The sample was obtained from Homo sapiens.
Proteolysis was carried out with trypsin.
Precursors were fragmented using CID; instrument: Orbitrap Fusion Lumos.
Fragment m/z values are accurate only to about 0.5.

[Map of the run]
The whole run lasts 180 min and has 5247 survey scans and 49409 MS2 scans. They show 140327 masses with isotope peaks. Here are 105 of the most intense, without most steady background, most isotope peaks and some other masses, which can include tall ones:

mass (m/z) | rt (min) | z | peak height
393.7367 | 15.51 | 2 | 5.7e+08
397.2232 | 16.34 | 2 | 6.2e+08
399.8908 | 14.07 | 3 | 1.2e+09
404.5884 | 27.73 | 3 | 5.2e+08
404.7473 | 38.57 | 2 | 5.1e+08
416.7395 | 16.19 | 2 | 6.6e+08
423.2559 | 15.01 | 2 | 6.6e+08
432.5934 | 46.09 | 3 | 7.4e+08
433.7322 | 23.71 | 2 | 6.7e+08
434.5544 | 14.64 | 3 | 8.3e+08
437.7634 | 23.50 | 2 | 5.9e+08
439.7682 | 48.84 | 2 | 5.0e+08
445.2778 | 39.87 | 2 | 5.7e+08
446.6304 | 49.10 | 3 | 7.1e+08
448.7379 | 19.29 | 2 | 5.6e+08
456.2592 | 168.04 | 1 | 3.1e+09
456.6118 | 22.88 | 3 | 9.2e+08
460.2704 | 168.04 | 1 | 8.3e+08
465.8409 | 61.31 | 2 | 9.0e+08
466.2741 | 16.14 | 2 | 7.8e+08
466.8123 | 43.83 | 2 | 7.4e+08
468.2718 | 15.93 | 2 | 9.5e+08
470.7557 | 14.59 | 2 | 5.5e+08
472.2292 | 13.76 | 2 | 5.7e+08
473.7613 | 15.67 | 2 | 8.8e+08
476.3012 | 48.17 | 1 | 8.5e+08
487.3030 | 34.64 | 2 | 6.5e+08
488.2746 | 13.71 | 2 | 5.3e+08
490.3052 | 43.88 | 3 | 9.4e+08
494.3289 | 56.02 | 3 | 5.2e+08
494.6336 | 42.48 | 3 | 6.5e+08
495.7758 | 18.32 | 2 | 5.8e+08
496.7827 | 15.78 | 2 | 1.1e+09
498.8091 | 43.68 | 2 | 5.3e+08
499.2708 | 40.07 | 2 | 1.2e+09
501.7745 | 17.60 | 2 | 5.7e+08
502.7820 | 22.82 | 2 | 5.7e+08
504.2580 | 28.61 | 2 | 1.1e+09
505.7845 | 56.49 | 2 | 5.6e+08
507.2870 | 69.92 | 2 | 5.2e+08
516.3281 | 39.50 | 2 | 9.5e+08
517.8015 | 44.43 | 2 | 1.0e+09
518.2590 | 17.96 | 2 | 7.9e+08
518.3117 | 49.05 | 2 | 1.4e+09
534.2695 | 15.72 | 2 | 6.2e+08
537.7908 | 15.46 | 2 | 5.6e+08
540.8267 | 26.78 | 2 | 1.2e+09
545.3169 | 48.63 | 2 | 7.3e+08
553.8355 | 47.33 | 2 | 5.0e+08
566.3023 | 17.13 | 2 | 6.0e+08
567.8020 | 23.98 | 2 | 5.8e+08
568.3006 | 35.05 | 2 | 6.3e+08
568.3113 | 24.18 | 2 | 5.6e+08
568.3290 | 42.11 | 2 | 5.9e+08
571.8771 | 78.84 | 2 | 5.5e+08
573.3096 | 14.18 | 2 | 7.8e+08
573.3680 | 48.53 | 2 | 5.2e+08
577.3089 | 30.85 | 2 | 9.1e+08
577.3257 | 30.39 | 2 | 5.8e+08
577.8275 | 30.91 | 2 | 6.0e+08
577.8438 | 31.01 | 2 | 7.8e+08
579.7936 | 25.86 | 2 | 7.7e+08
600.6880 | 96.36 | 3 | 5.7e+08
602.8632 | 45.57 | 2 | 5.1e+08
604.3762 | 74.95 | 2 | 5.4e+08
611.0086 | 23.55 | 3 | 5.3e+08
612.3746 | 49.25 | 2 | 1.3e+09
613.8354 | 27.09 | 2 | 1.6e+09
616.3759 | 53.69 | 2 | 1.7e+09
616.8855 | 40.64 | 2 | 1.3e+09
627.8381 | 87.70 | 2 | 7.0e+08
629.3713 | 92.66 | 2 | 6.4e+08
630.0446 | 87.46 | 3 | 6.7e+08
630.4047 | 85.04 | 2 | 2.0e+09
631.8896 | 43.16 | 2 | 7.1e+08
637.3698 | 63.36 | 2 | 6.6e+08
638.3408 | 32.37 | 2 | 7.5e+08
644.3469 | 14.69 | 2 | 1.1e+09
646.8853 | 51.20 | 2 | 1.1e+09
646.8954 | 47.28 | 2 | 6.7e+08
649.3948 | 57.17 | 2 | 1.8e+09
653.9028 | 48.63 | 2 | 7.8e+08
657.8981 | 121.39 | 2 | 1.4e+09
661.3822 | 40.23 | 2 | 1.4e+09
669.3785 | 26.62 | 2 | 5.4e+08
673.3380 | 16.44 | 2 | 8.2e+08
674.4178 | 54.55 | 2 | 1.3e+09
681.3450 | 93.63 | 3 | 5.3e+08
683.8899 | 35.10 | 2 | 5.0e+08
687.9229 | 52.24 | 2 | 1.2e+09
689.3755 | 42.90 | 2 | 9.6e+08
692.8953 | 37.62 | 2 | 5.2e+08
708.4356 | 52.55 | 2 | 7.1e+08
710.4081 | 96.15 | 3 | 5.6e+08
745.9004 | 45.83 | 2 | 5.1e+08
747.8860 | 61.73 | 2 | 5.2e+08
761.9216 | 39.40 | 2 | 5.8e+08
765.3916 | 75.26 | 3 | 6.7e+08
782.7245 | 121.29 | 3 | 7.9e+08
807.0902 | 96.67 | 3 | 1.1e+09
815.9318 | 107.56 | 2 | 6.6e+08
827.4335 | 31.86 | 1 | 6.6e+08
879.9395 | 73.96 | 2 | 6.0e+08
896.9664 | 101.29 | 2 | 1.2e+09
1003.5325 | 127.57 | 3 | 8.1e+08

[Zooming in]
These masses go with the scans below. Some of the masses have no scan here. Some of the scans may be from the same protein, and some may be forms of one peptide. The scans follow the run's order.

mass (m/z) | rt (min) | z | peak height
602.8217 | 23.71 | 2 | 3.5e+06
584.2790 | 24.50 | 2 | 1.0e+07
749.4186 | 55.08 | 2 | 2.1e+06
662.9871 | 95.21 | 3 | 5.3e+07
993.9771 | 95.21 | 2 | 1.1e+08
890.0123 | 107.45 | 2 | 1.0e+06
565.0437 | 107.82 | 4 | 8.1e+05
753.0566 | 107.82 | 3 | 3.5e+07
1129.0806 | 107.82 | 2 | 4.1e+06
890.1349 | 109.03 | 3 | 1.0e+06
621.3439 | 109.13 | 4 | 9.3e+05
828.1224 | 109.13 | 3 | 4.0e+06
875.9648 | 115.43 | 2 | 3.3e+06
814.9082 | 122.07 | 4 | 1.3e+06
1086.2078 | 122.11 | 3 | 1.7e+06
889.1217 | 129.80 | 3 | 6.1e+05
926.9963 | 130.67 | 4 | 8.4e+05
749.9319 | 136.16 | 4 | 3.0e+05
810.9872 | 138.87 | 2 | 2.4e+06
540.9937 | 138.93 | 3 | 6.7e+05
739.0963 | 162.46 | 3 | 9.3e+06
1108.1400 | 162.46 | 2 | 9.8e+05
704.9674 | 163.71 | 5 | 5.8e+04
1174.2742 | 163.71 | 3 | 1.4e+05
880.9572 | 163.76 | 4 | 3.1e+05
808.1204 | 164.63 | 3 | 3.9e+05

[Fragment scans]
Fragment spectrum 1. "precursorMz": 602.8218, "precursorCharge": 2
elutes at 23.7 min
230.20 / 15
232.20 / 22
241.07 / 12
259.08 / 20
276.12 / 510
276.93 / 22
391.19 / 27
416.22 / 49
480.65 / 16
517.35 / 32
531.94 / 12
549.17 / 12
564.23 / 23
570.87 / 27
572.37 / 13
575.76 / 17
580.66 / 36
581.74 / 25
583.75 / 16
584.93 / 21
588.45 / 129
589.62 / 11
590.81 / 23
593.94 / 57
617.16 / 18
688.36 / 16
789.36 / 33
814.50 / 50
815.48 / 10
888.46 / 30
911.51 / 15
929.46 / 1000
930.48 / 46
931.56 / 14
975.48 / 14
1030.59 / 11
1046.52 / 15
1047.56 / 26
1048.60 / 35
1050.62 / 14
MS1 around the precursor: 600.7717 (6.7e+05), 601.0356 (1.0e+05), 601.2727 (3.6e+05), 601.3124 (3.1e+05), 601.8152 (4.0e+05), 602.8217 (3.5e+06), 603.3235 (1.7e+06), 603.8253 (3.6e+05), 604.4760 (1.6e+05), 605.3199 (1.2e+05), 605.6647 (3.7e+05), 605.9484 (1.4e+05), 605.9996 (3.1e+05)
Top candidate: [TMT6plex]-SVTAPEDTR
Conf.: very strong, 99%
From: Phosphomannomutase 2 (PMM2, O15305)
Matched peaks:
929.46	b7
276.12	y2
588.45	b4
593.94	precursor-H2O++
814.50	b6
416.22	b2
930.48	b7 isotope
789.36	y7
517.35	b3
888.46	y8
391.19	y3
911.51	b7-H2O
589.62	b4 isotope
815.48	b6 isotope

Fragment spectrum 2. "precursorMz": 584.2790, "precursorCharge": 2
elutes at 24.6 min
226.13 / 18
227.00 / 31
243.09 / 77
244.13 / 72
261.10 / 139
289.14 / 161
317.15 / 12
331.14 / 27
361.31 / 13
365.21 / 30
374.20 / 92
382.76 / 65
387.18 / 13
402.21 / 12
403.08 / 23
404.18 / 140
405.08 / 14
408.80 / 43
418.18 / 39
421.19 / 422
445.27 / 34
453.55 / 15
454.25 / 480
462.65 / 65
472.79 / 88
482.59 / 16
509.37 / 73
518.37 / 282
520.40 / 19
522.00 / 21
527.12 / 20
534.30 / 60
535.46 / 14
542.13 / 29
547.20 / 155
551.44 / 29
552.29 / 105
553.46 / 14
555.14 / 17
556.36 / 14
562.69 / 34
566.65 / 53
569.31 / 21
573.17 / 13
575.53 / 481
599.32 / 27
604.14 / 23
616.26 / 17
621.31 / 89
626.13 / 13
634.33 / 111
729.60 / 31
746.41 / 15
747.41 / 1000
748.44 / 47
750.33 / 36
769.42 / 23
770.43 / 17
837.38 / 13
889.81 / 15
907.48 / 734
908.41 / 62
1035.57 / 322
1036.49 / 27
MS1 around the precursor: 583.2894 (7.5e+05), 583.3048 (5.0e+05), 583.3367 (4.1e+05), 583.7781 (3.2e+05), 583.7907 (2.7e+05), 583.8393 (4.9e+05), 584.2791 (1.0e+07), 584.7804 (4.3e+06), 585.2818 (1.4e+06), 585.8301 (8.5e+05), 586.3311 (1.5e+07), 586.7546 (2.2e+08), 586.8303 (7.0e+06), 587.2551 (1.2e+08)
Top candidate: [TMT6plex]-TSESLC[Carbamidomethyl]QN
Conf.: very strong, 99%
From: Exportin-1 (XPO1, O14980)
Matched peaks:
747.41	b5
907.48	b6
575.53	precursor-H2O++
421.19	y3
1035.57	b7
547.20	b3
404.18	y3-NH3
261.10	y2
634.33	b4
621.31	y5
243.09	y2-H2O
908.41	b6 isotope
534.30	y4
748.44	b5 isotope
418.18	b2
750.33	y6
331.14	b1
1036.49	b7 isotope
403.08	y3-H2O
535.46	y4 isotope
405.08	y3-NH3 isotope

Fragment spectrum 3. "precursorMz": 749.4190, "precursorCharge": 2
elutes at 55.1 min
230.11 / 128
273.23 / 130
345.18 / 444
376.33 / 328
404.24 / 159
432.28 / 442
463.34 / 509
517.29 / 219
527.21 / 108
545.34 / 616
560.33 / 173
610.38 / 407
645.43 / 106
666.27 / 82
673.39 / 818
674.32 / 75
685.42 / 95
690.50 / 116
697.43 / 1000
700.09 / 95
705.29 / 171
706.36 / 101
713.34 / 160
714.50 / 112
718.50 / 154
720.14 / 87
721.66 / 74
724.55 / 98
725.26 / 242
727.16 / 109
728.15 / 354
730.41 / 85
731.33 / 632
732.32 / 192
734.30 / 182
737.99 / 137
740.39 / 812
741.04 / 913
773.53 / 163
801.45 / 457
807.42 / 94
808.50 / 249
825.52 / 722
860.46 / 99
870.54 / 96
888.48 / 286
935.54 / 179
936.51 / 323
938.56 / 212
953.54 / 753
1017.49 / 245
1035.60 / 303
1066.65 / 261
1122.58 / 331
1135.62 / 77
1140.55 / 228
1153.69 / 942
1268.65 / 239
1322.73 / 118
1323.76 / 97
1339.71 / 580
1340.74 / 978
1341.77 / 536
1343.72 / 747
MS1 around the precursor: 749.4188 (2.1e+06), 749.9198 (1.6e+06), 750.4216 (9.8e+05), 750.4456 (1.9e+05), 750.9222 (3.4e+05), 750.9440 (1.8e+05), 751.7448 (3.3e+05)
Top candidate: [TMT6plex]-DSIQQSFSK[TMT6plex]
Conf.: very strong, 99%
From: Serologically defined colon cancer antigen 8 (SDCCAG8, Q86SQ7)
Matched peaks:
697.43	y4
1153.69	y8
673.39	b4
740.39	precursor-H2O++
953.54	y6
825.52	y5
545.34	b3
463.34	y2
801.45	b5
345.18	b1
432.28	b2
610.38	y3
1122.58	b8
376.33	y1
1035.60	b7
888.48	b6
1066.65	y7
808.50	y5-NH3
1017.49	b7-H2O
517.29	a3
935.54	y6-H2O
404.24	a2
645.43	a4
860.46	a6
870.54	b6-H2O
1135.62	y8-H2O
674.32	b4 isotope

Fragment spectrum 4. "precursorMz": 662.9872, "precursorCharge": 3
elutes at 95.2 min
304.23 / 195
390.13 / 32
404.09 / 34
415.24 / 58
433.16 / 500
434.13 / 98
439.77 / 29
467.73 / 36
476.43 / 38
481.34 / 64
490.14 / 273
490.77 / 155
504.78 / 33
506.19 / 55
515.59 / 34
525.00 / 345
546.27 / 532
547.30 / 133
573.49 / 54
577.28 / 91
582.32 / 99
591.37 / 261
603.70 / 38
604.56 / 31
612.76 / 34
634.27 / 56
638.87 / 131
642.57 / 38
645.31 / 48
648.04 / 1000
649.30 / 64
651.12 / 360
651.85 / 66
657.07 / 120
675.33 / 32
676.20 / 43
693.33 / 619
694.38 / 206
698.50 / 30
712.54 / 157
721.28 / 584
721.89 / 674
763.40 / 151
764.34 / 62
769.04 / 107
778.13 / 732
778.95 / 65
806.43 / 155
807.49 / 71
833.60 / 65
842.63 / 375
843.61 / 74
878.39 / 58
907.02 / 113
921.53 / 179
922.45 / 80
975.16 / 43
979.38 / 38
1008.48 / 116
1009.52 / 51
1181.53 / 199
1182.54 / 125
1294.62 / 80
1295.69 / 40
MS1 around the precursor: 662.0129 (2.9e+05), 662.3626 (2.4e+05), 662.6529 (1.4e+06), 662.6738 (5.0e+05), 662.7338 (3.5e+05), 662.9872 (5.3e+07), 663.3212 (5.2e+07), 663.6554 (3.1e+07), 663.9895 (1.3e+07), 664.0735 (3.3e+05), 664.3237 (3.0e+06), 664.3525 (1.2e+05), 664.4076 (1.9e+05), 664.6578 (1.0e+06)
Top candidate: [TMT6plex]-EFAGEDTSDLFLEER
Conf.: very strong, 99%
From: Exportin-1 (XPO1, O14980)
Matched peaks:
648.04	b10++
778.13	b12++
693.33	y5
721.28	b11++
546.27	y4
433.16	y3
842.63	b13++
525.00	b8-H2O++
490.14	b7++
591.37	b9++
694.38	y5 isotope
1181.53	b9
304.23	y2
921.53	y7
712.54	b11-H2O++
806.43	y6
763.40	b5
547.30	y4 isotope
638.87	b10-H2O++
1182.54	b9 isotope
657.07	precursor-H2O+++
1008.48	y8
907.02	b14++
769.04	b12-H2O++
582.32	b9-H2O++
434.13	y3 isotope
577.28	b3
1294.62	b10
922.45	y7 isotope
807.49	y6 isotope
481.34	b7-H2O++
764.34	b5 isotope
415.24	y3-H2O
878.39	b6
634.27	b4
506.19	b2
1009.52	y8 isotope
1295.69	b10 isotope
979.38	b7
612.76	y10++
504.78	y8++
675.33	y5-H2O

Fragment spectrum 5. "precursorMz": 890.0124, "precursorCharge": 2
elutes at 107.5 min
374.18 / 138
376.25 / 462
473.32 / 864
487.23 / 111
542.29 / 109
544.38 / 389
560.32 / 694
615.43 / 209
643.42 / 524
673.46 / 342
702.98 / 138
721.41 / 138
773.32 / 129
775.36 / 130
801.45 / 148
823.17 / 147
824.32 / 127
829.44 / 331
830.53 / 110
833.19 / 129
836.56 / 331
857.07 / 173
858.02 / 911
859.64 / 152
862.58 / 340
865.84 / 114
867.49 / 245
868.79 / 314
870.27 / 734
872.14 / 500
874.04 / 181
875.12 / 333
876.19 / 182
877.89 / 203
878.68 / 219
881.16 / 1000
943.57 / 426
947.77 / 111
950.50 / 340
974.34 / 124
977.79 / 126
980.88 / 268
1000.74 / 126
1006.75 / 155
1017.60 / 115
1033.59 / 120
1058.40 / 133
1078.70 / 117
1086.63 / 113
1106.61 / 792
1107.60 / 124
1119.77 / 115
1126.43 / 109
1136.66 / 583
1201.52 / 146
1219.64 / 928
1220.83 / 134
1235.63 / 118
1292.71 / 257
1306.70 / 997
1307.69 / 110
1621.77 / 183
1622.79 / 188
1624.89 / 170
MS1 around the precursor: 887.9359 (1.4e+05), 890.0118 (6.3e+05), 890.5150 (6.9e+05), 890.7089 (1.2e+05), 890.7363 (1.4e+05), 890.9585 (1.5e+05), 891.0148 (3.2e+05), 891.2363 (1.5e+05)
Top candidate: [TMT6plex]-GSIGVWNYISPK[TMT6plex]
Conf.: very strong, 99%
From: Sodium-dependent neutral amino acid transporter B(0)AT2 (SLC6A15, Q9H2J7)
Matched peaks:
881.16	precursor-H2O++
1306.70	b10
1219.64	b9
473.32	y2
1106.61	b8
560.32	y3
1136.66	y7
643.42	b5
376.25	y1
943.57	b7
544.38	b4
673.46	y4
950.50	y6
829.44	b6
836.56	y5
1292.71	y9
615.43	a5
801.45	a6
374.18	b2
1220.83	b9 isotope
1107.60	b8 isotope
1235.63	y8
487.23	b3
830.53	b6 isotope
1307.69	b10 isotope
542.29	y3-H2O

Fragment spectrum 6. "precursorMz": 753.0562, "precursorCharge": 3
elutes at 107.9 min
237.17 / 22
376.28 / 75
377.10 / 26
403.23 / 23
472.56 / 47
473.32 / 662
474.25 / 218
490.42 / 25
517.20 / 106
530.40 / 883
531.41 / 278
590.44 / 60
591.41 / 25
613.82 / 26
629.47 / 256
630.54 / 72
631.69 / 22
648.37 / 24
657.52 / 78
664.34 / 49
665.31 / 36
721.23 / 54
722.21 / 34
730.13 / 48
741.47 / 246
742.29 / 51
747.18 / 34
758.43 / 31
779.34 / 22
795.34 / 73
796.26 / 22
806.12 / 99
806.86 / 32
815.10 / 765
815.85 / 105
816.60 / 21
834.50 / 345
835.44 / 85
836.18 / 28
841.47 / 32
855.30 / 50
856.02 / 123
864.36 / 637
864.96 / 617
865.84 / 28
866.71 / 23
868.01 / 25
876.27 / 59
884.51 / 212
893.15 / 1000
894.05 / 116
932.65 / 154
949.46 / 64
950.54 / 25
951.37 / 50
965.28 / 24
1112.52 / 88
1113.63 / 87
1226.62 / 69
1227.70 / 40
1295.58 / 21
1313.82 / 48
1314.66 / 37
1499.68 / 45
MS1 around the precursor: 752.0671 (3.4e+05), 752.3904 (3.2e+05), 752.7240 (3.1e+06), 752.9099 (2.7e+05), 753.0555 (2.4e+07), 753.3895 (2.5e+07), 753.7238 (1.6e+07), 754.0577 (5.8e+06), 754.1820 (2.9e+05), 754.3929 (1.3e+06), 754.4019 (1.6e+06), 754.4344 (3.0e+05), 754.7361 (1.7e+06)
Top candidate: [TMT6plex]-GTEFGIDYNSWEVGPK[TMT6plex]
Conf.: very strong, 99%
From: Protein AAR2 homolog (AAR2, Q9Y312)
Matched peaks:
893.15	b14++
530.40	y3
815.10	b12++
473.32	y2
864.36	b13++
834.50	b6
531.41	y3 isotope
629.47	y4
741.47	y5-NH3 or b11-H2O++
474.25	y2 isotope
932.65	b15-H2O++
517.20	b3
806.12	b12-H2O++
1112.52	b8
835.44	b6 isotope
657.52	b10++
376.28	y1
630.54	y4 isotope
1226.62	b9
949.46	b7
721.23	b5
664.34	b4
1499.68	b11
1227.70	b9 isotope
758.43	y5
613.82	b9++
377.10	y1 isotope
950.54	b7 isotope
648.37	b10-H2O++
237.17	y2++
1295.58	b10-H2O

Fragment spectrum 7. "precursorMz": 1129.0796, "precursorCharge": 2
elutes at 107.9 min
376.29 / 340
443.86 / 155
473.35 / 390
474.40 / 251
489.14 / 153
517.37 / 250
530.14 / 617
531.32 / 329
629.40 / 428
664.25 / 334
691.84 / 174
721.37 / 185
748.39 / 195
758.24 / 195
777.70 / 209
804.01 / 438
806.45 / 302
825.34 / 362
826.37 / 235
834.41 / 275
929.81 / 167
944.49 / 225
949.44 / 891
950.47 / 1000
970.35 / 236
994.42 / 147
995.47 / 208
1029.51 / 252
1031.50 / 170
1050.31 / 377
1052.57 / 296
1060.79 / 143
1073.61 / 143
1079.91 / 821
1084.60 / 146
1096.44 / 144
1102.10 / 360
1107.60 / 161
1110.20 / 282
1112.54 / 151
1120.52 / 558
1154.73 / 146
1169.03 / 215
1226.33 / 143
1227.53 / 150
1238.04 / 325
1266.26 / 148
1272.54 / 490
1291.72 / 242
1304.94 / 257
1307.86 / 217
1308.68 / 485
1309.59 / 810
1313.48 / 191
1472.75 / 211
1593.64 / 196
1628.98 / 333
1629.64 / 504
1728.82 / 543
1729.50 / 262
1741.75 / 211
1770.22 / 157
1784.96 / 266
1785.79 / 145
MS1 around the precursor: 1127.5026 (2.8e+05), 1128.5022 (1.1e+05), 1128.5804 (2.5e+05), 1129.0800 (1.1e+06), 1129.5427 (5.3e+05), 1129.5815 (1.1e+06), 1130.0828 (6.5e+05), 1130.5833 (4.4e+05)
The same neutral mass as scan 6, at another charge and at about the same time. The peaks in common include that scan's b5, b6, b7, b8, y1, y2, y3 and y4.
Top candidate: [TMT6plex]-GTEFGIDYNSWEVGPK[TMT6plex]
Conf.: very strong, 99%
From: Protein AAR2 homolog (AAR2, Q9Y312)
Matched peaks:
949.44	b7
530.14	y3
1120.52	precursor-H2O++
1308.68	y9
629.40	y4
473.35	y2
376.29	y1
664.25	b4
806.45	a6
834.41	b6
1784.96	b14
517.37	b3
1291.72	y9-NH3
944.49	y6
1313.48	b10
721.37	b5
1031.50	y7
489.14	a3
1112.54	b8
1785.79	b14 isotope

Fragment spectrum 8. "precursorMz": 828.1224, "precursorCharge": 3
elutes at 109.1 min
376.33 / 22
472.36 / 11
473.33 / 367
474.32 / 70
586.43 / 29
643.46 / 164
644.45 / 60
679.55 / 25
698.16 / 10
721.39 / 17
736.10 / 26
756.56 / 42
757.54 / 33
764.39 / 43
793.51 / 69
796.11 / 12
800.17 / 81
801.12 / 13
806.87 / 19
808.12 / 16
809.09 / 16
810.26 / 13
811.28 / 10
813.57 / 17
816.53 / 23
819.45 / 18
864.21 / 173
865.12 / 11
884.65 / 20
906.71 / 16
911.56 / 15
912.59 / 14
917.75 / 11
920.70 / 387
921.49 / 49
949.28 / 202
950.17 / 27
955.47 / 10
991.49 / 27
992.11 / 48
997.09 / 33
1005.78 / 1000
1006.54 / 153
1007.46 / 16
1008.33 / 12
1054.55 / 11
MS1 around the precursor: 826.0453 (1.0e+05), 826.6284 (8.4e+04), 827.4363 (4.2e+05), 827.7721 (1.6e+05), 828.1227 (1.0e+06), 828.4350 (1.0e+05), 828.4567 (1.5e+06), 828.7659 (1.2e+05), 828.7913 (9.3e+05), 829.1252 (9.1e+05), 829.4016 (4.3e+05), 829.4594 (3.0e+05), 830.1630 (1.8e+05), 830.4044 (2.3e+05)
Top candidate: [TMT6plex]-HSVDGESLSSELQQLGLPK[TMT6plex]
Conf.: very strong, 99%
From: COMM domain-containing protein 4 (COMMD4, Q9H0A8)
Matched peaks:
1005.78	b17++
920.70	b15++
473.33	y2
949.28	b16++
864.21	b14++
643.46	y4
800.17	b13++
474.32	y2 isotope
644.45	y4 isotope
756.56	y5
586.43	y3
736.10	b12++
679.55	b11++
376.33	y1

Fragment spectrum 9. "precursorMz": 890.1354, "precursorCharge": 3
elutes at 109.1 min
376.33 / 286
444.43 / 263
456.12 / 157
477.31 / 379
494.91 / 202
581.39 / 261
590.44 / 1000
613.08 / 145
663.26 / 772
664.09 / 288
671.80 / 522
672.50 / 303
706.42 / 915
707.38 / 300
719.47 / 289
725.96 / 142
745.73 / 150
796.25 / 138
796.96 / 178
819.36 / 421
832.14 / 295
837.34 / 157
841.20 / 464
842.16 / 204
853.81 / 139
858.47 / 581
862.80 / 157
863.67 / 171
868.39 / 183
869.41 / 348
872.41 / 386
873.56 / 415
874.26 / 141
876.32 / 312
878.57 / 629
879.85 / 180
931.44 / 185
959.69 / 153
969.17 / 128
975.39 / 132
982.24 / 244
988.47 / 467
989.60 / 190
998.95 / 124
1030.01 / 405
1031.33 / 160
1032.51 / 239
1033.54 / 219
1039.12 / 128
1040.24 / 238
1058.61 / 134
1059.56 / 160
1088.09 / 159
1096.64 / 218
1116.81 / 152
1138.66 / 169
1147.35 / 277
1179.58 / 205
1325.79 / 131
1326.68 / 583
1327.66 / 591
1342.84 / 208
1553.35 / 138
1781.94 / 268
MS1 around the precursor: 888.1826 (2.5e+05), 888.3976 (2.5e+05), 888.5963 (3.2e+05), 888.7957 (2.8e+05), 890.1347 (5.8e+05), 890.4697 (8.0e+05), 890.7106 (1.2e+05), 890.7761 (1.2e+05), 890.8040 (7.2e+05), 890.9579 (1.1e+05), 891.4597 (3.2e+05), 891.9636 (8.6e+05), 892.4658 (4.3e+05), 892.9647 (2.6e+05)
Top candidate: [TMT6plex]-FSELPTQM[Oxidation]FPEGATPAEITK[TMT6plex]
Conf.: very strong, 99%
From: Protein AAR2 homolog (AAR2, Q9Y312)
Matched peaks:
590.44	y3
706.42	b4
1327.66	b9 isotope
1326.68	b9
671.80	y11++
988.47	y7
841.20	b13++
819.36	y13++
477.31	y2
707.38	b4 isotope
832.14	b13-H2O++
719.47	y4
376.33	y1
1147.35	b19++
1781.94	b14
444.43	y6++
982.24	y16++
1032.51	b7
1040.24	b17++
1096.64	b18++
1342.84	y11
1179.58	b8
494.91	y7++
989.60	y7 isotope
1059.56	y8
1116.81	y9
745.73	y12++
975.39	b16++

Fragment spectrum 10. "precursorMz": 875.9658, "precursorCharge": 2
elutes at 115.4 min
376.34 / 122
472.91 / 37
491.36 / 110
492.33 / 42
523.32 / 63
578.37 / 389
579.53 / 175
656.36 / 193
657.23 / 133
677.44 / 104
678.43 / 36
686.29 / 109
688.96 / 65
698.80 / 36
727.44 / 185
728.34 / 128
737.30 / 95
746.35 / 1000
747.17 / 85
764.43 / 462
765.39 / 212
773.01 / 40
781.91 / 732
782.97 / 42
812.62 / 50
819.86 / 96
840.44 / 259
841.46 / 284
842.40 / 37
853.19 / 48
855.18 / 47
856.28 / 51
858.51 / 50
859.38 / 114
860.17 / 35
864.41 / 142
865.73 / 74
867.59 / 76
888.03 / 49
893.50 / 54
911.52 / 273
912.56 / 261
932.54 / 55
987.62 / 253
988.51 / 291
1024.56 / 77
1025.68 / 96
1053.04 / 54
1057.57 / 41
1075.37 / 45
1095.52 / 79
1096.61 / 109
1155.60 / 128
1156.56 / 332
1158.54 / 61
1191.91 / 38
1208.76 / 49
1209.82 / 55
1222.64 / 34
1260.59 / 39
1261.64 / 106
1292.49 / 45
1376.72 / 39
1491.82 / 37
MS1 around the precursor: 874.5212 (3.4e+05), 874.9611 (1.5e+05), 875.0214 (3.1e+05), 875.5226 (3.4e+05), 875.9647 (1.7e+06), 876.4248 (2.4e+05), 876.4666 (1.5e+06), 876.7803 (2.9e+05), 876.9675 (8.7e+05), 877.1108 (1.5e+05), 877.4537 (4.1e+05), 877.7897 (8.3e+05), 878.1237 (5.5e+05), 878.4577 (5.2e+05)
Top candidate: [Acetyl]-M[Oxidation]APGQLALFSVSDK[TMT6plex]
Conf.: very strong, 99%
From: Bifunctional purine biosynthesis protein ATIC (ATIC, P31939)
Matched peaks:
746.35	y12++
781.91	y13++
764.43	y5
578.37	y3
1156.56	b11-NH3
911.52	y6
840.44	b8
987.62	b9
765.39	y5 isotope
656.36	b6
727.44	b7
579.53	y3 isotope
1155.60	b11-H2O
376.34	y1
491.36	y2
677.44	y4
1095.52	y8
1024.56	y7
893.50	y6-H2O
1208.76	y9
492.33	y2 isotope
1057.57	b10-NH3
1260.59	b12
1376.72	y11-NH3
678.43	y4 isotope

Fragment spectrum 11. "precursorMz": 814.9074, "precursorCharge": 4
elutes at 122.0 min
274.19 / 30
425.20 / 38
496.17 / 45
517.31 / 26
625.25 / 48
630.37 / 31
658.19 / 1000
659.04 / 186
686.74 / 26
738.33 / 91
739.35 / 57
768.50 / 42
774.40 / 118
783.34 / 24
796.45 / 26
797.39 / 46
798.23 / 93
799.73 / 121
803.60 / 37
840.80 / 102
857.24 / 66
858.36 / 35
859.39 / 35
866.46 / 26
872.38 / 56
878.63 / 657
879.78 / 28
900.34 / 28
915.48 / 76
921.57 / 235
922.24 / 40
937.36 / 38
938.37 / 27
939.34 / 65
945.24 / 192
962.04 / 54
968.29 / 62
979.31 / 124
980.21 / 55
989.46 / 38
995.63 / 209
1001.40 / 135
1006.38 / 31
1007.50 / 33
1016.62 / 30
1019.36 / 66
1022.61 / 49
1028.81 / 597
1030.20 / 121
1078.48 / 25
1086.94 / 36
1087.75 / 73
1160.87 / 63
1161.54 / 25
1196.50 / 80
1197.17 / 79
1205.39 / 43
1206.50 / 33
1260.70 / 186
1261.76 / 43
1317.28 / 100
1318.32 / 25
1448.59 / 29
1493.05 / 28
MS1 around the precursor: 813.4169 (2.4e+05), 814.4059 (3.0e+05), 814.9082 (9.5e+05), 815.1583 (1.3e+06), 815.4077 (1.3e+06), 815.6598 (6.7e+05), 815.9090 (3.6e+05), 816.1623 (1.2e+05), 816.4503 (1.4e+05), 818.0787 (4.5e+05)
Top candidate: [TMT6plex]-SSILLDVK[TMT6plex]PWDDETDM[Oxidation]AQLEAC[Trioxidation]VR
Conf.: strong, 90%
From: Elongation factor 1-delta (EEF1D, P29692)
Matched peaks:
658.19	b8++
979.31	b13++
799.73	b10++
738.33	y6
1196.50	b17++
857.24	b11++
1160.87	b16++
739.35	y6 isotope
625.25	y5
496.17	y4
425.20	y3
937.36	y8
630.37	b4
274.19	y2
938.37	y8 isotope
866.46	y7
517.31	b3

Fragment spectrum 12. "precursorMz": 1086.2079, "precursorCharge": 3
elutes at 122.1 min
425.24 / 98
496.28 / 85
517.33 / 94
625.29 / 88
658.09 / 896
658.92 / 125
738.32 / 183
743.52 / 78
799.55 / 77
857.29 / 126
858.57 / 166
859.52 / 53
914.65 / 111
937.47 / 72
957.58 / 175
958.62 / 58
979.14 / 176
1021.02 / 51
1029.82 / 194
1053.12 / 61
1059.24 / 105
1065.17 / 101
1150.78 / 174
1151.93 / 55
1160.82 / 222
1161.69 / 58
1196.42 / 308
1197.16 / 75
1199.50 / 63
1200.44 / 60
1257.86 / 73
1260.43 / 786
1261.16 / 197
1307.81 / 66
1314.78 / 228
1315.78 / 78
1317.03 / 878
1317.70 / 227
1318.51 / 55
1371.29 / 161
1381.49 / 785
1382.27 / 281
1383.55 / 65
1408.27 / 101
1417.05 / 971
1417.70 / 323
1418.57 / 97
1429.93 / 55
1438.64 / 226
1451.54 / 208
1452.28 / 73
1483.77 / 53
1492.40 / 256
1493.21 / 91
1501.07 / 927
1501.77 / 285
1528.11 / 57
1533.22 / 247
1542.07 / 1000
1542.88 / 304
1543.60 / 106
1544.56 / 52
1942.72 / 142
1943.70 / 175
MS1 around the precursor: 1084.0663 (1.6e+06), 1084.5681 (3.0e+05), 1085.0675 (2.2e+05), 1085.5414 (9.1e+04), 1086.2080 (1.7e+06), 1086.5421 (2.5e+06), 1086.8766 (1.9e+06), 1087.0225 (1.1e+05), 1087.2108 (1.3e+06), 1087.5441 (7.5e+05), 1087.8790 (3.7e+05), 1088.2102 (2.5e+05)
The same neutral mass as scan 11, in a different charge state and at about the same time. The peaks in common include scan 11's b13++, b16++, b17++, y3, y4, y5, y6 and y8.
Top candidate: [TMT6plex]-SSILLDVK[TMT6plex]PWDDETDM[Oxidation]AQLEAC[Trioxidation]VR
Conf.: strong, 90%
From: Elongation factor 1-delta (EEF1D, P29692)
Matched peaks:
1542.07	b23++
1417.05	b21++
658.09	b8++
1317.03	b19++
1260.43	b18++
1381.49	b20++
1196.42	b17++
1492.40	b22++
1533.22	b23-NH3++ or b23-H2O++
1314.78	b8
1160.82	b16++
1029.82	b14++
738.32	y6
979.14	b13++
1943.70	y16 isotope
957.58	b7
1150.78	y17++
858.57	b6
1942.72	y16
857.29	b11++
914.65	b12++
425.24	y3
517.33	b3
625.29	y5
496.28	y4
743.52	b5
1315.78	b8 isotope
799.55	b10++
1257.86	y19++
937.47	y8
1307.81	b19-H2O++
1199.50	y10
958.62	b7 isotope
859.52	b6 isotope

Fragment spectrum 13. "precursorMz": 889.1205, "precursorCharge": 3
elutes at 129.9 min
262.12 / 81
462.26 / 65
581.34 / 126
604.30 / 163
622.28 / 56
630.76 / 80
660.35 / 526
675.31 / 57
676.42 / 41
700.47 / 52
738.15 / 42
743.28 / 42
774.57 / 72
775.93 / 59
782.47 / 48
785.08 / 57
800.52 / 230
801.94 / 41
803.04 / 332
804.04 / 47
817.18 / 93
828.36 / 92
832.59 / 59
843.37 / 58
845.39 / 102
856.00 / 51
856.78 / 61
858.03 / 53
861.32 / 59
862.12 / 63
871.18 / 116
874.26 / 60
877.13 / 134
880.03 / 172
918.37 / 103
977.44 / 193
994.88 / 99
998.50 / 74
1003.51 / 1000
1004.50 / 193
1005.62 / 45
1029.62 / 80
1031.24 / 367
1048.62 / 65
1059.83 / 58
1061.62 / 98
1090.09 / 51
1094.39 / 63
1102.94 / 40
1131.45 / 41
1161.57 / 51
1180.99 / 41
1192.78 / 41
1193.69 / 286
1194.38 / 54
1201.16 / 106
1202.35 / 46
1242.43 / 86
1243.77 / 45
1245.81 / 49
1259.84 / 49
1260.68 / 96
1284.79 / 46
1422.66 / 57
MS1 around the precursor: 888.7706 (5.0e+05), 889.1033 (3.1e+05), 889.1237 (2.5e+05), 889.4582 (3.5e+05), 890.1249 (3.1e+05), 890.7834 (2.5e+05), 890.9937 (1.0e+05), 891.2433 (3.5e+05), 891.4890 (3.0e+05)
Top candidate: [TMT6plex]-SFEEVINLVDQTSENAPTTVSR
Conf.: strong, 90%
From: Serine/threonine-protein kinase/endoribonuclease IRE1 (ERN1, O75460)
Matched peaks:
1003.51	b16++
660.35	y6
803.04	b12++
1193.69	b20-H2O++
800.52	y15-H2O++
581.34	b8++
845.39	y8
1061.62	y10
1260.68	b9
828.36	y8-NH3
262.12	y2
630.76	b9++
1048.62	b7
462.26	y4
1161.57	b8

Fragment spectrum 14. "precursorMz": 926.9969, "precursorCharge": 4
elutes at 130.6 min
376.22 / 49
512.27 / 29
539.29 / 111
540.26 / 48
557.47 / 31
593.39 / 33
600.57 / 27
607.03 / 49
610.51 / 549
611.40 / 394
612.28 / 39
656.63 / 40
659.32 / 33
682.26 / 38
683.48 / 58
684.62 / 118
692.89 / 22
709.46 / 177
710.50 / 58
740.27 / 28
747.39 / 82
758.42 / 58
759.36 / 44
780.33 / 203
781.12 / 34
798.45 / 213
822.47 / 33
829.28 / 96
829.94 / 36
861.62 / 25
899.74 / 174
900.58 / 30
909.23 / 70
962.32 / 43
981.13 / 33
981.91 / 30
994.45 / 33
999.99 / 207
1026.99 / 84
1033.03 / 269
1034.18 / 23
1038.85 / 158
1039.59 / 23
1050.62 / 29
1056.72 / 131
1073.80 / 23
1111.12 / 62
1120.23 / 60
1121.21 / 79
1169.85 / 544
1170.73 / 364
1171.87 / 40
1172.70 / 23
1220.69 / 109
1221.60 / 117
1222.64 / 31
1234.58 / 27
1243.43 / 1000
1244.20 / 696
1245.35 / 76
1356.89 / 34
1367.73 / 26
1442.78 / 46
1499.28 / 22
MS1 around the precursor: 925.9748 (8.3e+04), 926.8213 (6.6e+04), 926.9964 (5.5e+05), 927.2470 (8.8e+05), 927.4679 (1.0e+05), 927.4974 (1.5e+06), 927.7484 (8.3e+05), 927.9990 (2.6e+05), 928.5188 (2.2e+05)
Top candidate: [TMT6plex]-VQEQLGNDVVEK[TMT6plex]YDYVFPEN[Deamidated]GLVAYK[TMT6plex]
Conf.: very strong, 99%
From: Phosphomannomutase 2 (PMM2, O15305)
Matched peaks:
1243.43	b17++
610.51	y3
1169.85	b16++
709.46	y4
899.74	b12++
1038.85	b14++
684.62	y10++
539.29	y2
1220.69	y9
1120.23	b15++
710.50	y4 isotope
376.22	y1
540.26	y2 isotope
822.47	y5
994.45	y7
593.39	y3-NH3
981.13	b13++
1367.73	y10
861.62	y6-H2O

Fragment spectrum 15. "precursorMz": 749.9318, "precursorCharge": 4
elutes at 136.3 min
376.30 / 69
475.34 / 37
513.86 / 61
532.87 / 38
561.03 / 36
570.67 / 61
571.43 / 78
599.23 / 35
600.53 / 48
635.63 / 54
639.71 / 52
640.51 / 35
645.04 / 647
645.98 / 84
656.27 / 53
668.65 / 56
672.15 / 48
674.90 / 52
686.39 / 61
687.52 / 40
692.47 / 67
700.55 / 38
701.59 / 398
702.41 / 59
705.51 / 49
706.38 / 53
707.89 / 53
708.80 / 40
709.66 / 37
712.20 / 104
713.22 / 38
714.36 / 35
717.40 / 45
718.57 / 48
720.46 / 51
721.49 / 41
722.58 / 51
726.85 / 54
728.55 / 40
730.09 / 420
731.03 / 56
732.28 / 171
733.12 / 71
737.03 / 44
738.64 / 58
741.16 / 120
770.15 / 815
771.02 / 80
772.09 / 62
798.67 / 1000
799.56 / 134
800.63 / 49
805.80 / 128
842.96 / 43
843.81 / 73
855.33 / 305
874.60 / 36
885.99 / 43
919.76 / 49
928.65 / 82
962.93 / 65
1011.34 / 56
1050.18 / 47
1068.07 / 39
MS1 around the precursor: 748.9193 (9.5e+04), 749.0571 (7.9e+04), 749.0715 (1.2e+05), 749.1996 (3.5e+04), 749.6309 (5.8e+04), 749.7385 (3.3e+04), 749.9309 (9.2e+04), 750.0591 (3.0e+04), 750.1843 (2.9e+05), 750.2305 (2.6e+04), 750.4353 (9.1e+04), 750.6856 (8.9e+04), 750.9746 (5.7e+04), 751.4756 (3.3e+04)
Top candidate: [TMT6plex]-ANLQELDQFLGPYPYATLK[TMT6plex]K[TMT6plex]
Conf.: very strong, 99%
From: Protein AAR2 homolog (AAR2, Q9Y312)
Matched peaks:
798.67	y10++
770.15	y9++
645.04	b9++
730.09	b11++
701.59	b10++
855.33	y11++
732.28	y15-H2O+++
928.65	y12++
376.30	y1
1050.18	y14++

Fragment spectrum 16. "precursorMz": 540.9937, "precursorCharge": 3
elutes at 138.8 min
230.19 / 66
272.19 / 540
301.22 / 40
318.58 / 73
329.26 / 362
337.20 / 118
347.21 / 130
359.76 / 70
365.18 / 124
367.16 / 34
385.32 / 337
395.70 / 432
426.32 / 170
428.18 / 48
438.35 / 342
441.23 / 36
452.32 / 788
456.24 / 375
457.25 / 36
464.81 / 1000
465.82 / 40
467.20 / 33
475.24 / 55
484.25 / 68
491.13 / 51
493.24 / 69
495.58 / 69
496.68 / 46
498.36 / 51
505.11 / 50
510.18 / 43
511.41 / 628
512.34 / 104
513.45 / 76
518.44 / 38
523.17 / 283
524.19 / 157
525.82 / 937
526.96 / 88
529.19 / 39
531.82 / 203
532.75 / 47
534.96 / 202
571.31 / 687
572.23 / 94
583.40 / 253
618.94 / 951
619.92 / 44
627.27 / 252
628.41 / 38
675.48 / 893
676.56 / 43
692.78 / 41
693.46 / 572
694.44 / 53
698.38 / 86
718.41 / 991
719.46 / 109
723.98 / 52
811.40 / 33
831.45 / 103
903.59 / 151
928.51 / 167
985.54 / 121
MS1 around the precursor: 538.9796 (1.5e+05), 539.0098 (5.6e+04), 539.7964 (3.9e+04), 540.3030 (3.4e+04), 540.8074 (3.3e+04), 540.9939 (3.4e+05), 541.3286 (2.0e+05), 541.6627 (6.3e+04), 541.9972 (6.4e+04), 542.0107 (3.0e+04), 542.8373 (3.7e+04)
Top candidate: [TMT6plex]-VPLPGPLFDALPR
Conf.: very strong, 99%
From: Inositol polyphosphate-4-phosphatase type I A (INPP4A, Q96PE3)
Matched peaks:
464.81	y8++
718.41	y6
618.94	b10++
525.82	b8++
675.48	b11++ or b5-H2O
452.32	b7++
571.31	y5
511.41	a3
693.46	b5
272.19	y2
395.70	b6++
456.24	y4
329.26	b1
438.35	y4-H2O
385.32	y3
583.40	b9++
534.96	precursor-H2O+++
426.32	b2
928.51	y8
903.59	b7
347.21	b5++
985.54	y9
719.46	y6 isotope
831.45	y7
572.23	y5 isotope
359.76	y6++
493.24	y9++
694.44	b5 isotope
723.98	b12++
301.22	a1
457.25	y4 isotope

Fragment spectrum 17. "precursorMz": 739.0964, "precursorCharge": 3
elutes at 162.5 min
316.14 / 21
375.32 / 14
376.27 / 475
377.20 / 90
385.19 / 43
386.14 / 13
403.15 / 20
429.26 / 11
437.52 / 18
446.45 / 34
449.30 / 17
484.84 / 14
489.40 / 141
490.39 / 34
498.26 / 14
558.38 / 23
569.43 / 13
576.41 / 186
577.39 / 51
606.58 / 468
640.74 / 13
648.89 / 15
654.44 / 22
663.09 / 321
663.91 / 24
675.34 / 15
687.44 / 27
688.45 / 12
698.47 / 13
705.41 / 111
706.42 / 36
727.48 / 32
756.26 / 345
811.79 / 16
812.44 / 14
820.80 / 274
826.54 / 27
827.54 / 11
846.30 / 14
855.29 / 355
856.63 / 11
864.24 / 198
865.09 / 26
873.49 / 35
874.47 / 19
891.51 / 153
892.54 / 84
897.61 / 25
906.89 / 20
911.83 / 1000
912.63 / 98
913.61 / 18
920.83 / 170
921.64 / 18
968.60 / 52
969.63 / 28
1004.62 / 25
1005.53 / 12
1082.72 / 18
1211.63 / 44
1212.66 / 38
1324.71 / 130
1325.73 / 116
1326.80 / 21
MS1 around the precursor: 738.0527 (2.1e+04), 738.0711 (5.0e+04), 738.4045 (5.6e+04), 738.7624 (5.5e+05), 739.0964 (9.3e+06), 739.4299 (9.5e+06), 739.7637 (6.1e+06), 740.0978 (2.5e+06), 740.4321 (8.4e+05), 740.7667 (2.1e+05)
Top candidate: [TMT6plex]-LLLEQAANEIWESIK[TMT6plex]
Conf.: very strong, 99%
From: Ubiquitin-like modifier-activating enzyme ATG7 (ATG7, O95352)
Matched peaks:
911.83	b14-H2O++
376.27	y1
606.58	b9++
855.29	b13-H2O++
756.26	b11++
663.09	b10++
820.80	b12++
864.24	b13++
576.41	y3
920.83	b14++
891.51	y5
489.40	y2
1324.71	b10
1325.73	b10 isotope
705.41	y4
377.20	y1 isotope
892.54	y5 isotope
968.60	b7
577.39	y3 isotope
1211.63	b9
1212.66	b9 isotope
706.42	y4 isotope
873.49	y5-H2O
446.45	y5++
490.39	y2 isotope
969.63	b7 isotope
826.54	b5
687.44	y4-H2O
897.61	b6
1004.62	y6
874.47	y5-H2O isotope
688.45	y4-H2O isotope
1005.53	y6 isotope
827.54	b5 isotope

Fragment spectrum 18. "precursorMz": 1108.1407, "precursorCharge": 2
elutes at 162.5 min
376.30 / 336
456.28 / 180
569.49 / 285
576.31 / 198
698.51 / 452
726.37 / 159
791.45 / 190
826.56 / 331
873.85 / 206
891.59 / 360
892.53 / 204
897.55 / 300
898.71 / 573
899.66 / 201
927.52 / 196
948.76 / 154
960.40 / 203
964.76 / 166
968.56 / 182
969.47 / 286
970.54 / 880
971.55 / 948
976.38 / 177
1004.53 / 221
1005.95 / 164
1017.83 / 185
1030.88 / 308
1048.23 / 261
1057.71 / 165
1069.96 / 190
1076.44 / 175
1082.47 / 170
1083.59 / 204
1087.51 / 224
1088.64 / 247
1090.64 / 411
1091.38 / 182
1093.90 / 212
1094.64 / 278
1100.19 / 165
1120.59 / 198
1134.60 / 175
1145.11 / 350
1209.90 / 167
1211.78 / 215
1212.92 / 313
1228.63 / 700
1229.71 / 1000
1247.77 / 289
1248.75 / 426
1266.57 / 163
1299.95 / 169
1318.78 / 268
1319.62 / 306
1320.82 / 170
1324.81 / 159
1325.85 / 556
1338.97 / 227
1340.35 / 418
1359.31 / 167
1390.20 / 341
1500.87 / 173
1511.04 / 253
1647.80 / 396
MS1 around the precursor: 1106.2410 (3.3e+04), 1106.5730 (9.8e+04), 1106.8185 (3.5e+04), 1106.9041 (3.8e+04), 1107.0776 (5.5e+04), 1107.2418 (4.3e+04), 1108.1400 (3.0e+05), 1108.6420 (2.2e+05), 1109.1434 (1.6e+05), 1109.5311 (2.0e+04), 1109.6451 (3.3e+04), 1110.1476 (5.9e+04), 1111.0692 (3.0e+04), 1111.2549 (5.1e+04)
Same neutral mass as scan 17, at another charge and at about the same time. Shared peaks include scan 17's b6, b7, b9, b10, y1, y3, y5 and y6.
Top candidate: [TMT6plex]-LLLEQAANEIWESIK[TMT6plex]
Conf.: very strong, 99%
From: Ubiquitin-like modifier-activating enzyme ATG7 (ATG7, O95352)
Matched peaks:
698.51	b4
891.59	y5
376.30	y1
826.56	b5
897.55	b6
1247.77	y8
569.49	b3
1318.78	y9
1511.04	b11
1004.53	y6
1211.78	b9
892.53	y5 isotope
576.31	y3
968.56	b7
456.28	b2
1500.87	y11-NH3
1324.81	b10

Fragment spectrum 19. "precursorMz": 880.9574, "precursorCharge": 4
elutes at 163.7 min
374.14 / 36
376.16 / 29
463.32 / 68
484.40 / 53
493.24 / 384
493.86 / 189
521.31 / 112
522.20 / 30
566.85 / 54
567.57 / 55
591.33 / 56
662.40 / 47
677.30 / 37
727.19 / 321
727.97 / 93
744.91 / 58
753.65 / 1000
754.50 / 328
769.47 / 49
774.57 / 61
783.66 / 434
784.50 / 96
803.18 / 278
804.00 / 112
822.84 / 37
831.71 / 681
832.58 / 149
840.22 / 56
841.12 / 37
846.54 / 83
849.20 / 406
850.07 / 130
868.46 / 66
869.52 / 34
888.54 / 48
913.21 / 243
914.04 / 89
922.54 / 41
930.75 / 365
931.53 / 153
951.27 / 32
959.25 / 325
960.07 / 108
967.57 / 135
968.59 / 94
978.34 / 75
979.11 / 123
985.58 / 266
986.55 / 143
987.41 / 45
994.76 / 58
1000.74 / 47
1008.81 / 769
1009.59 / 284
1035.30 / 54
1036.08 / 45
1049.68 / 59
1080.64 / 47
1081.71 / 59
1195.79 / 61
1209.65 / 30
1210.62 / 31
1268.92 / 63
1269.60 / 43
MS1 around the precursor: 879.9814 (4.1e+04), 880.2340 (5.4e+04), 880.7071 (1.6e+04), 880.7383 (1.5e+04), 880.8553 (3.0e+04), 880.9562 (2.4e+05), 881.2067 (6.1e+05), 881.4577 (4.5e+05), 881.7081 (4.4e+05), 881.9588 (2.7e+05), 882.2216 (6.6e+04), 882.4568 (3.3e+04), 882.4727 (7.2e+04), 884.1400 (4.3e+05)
Top candidate: [TMT6plex]-DNNPVVVLENELMYGVPFEFPPEAQSK[TMT6plex]
Conf.: very strong, 99%
From: Pyruvate dehydrogenase E1 component subunit beta, mitochondrial (PDHB, P11177)
Matched peaks:
753.65	y11++
1008.81	b16++
831.71	y13++
783.66	b12++
849.20	b13++
493.24	y7++
930.75	b14++
959.25	b15++
803.18	y12++
985.58	y7
913.21	y14++
986.55	y7 isotope
967.57	b7
968.59	b7 isotope
463.32	y2
868.46	b6
591.33	y3
566.85	y8++
1035.30	y16++
769.47	b5
888.54	y6
1080.64	b8
662.40	y4
869.52	b6 isotope
1209.65	b9
376.16	y1

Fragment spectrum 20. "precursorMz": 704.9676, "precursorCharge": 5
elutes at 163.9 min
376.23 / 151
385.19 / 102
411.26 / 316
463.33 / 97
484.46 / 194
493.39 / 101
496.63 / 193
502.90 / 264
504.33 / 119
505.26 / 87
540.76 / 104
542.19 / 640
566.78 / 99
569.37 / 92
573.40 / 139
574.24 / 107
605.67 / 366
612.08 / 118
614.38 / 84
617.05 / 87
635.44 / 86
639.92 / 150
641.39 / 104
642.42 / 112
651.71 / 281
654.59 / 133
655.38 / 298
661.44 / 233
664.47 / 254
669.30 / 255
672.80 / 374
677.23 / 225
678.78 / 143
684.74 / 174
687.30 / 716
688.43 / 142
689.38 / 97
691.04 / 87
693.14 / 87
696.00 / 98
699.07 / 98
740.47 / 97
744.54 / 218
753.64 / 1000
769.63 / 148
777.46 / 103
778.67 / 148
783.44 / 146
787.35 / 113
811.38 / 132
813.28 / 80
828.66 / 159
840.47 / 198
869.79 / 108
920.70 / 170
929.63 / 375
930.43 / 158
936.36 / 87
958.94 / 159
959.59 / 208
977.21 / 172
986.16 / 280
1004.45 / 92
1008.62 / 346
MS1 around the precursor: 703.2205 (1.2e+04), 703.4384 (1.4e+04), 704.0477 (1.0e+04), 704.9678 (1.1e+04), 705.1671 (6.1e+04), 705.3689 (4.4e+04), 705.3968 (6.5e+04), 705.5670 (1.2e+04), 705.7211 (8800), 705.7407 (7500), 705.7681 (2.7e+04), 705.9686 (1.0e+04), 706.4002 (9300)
Same neutral mass as scan 19, at another charge and at about the same time. Recurring here: that scan's b15++, b16++, y1, y2 and y11++.
Top candidate: [TMT6plex]-DNNPVVVLENELMYGVPFEFPPEAQSK[TMT6plex]
Conf.: strong, 90%
From: Pyruvate dehydrogenase E1 component subunit beta, mitochondrial (PDHB, P11177)
Matched peaks:
753.64	y11++
1008.62	b16++
958.94	b15++
376.23	y1
573.40	b3 or y3-H2O
463.33	y2

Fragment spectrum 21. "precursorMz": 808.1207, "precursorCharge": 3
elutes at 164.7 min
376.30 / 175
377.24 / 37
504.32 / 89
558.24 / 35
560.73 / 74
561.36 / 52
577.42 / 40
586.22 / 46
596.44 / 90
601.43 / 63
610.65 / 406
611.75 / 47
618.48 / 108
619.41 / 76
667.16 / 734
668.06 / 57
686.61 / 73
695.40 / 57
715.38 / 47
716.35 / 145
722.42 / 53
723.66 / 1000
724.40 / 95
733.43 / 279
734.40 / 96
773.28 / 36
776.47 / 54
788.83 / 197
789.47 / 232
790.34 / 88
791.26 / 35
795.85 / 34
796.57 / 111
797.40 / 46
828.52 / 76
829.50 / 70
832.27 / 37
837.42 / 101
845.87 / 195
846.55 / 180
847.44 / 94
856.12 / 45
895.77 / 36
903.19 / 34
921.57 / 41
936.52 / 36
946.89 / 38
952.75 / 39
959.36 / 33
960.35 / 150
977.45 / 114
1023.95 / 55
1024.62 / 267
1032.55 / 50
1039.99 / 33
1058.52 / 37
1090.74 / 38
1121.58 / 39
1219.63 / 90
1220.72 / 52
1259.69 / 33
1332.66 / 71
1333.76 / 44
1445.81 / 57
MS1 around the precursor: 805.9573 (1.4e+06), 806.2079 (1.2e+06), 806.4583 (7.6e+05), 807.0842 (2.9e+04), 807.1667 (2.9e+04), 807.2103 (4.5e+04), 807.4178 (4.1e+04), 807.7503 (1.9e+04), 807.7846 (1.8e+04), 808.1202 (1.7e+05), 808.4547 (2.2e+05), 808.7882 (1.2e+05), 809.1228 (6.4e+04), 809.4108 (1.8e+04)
Top candidate: [TMT6plex]-IAEFFPDAVLIMLDNQK[TMT6plex]
Conf.: very strong, 99%
From: ER membrane protein complex subunit 9 (EMC9, Q9Y3B6)
Matched peaks:
723.66	b11++
667.16	b10++
610.65	b9++
733.43	y4
788.83	b12++
845.87	b13++
846.55	y5
376.30	y1
960.35	b15++
716.35	y4-NH3
977.45	y6
618.48	y3
837.42	b5
734.40	y4 isotope
847.44	y5 isotope
1219.63	b9
504.32	y2
828.52	y5-H2O
560.73	b8++
1332.66	b10
1445.81	b11
1023.95	b16++
1220.72	b9 isotope
715.38	y4-H2O
1333.76	b10 isotope
1090.74	y7
377.24	y1 isotope
903.19	b14++

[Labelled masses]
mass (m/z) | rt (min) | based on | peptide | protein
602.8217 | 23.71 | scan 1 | [TMT6plex]-SVTAPEDTR | PMM2
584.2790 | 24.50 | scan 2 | [TMT6plex]-TSESLC[Carbamidomethyl]QN | XPO1
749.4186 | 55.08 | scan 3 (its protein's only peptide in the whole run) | [TMT6plex]-DSIQQSFSK[TMT6plex] | SDCCAG8 (rests on one peptide)
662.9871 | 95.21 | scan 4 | [TMT6plex]-EFAGEDTSDLFLEER | XPO1
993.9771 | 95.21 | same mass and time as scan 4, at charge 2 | [TMT6plex]-EFAGEDTSDLFLEER | XPO1
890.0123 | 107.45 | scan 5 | [TMT6plex]-GSIGVWNYISPK[TMT6plex] | SLC6A15
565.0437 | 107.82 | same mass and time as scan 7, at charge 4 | [TMT6plex]-GTEFGIDYNSWEVGPK[TMT6plex] | AAR2
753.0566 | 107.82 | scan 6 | [TMT6plex]-GTEFGIDYNSWEVGPK[TMT6plex] | AAR2
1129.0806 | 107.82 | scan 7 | [TMT6plex]-GTEFGIDYNSWEVGPK[TMT6plex] | AAR2
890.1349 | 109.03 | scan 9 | [TMT6plex]-FSELPTQM[Oxidation]FPEGATPAEITK[TMT6plex] | AAR2
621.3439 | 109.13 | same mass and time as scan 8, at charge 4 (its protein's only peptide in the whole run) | [TMT6plex]-HSVDGESLSSELQQLGLPK[TMT6plex] | COMMD4 (rests on one peptide)
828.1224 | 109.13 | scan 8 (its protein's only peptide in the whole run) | [TMT6plex]-HSVDGESLSSELQQLGLPK[TMT6plex] | COMMD4 (rests on one peptide)
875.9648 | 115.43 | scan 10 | [Acetyl]-M[Oxidation]APGQLALFSVSDK[TMT6plex] | ATIC
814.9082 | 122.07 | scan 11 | [TMT6plex]-SSILLDVK[TMT6plex]PWDDETDM[Oxidation]AQLEAC[Trioxidation]VR | EEF1D
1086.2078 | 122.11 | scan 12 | [TMT6plex]-SSILLDVK[TMT6plex]PWDDETDM[Oxidation]AQLEAC[Trioxidation]VR | EEF1D
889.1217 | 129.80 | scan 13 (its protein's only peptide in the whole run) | [TMT6plex]-SFEEVINLVDQTSENAPTTVSR | ERN1 (rests on one peptide)
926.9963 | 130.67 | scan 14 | [TMT6plex]-VQEQLGNDVVEK[TMT6plex]YDYVFPEN[Deamidated]GLVAYK[TMT6plex] | PMM2
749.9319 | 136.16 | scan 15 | [TMT6plex]-ANLQELDQFLGPYPYATLK[TMT6plex]K[TMT6plex] | AAR2
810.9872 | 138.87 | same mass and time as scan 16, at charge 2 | [TMT6plex]-VPLPGPLFDALPR | INPP4A
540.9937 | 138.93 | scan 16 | [TMT6plex]-VPLPGPLFDALPR | INPP4A
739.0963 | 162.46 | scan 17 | [TMT6plex]-LLLEQAANEIWESIK[TMT6plex] | ATG7
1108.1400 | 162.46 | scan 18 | [TMT6plex]-LLLEQAANEIWESIK[TMT6plex] | ATG7
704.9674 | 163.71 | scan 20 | [TMT6plex]-DNNPVVVLENELMYGVPFEFPPEAQSK[TMT6plex] | PDHB
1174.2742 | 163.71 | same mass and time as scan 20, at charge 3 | [TMT6plex]-DNNPVVVLENELMYGVPFEFPPEAQSK[TMT6plex] | PDHB
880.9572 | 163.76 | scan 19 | [TMT6plex]-DNNPVVVLENELMYGVPFEFPPEAQSK[TMT6plex] | PDHB
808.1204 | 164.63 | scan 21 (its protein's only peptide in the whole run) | [TMT6plex]-IAEFFPDAVLIMLDNQK[TMT6plex] | EMC9 (rests on one peptide)

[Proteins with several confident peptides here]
- Scans 1 and 14: 2 peptides of Phosphomannomutase 2 (PMM2, O15305). These scans cover residues 52-77 and 230-238 of its 246 residues.
- Scans 2 and 4: 2 peptides of Exportin-1 (XPO1, O14980). These scans cover residues 159-166 and 1024-1038 of its 1071 residues.
- Scans 6, 7, 9 and 15: 3 peptides of Protein AAR2 homolog (AAR2, Q9Y312). These scans cover residues 29-44, 113-132 and 208-227 of its 384 residues.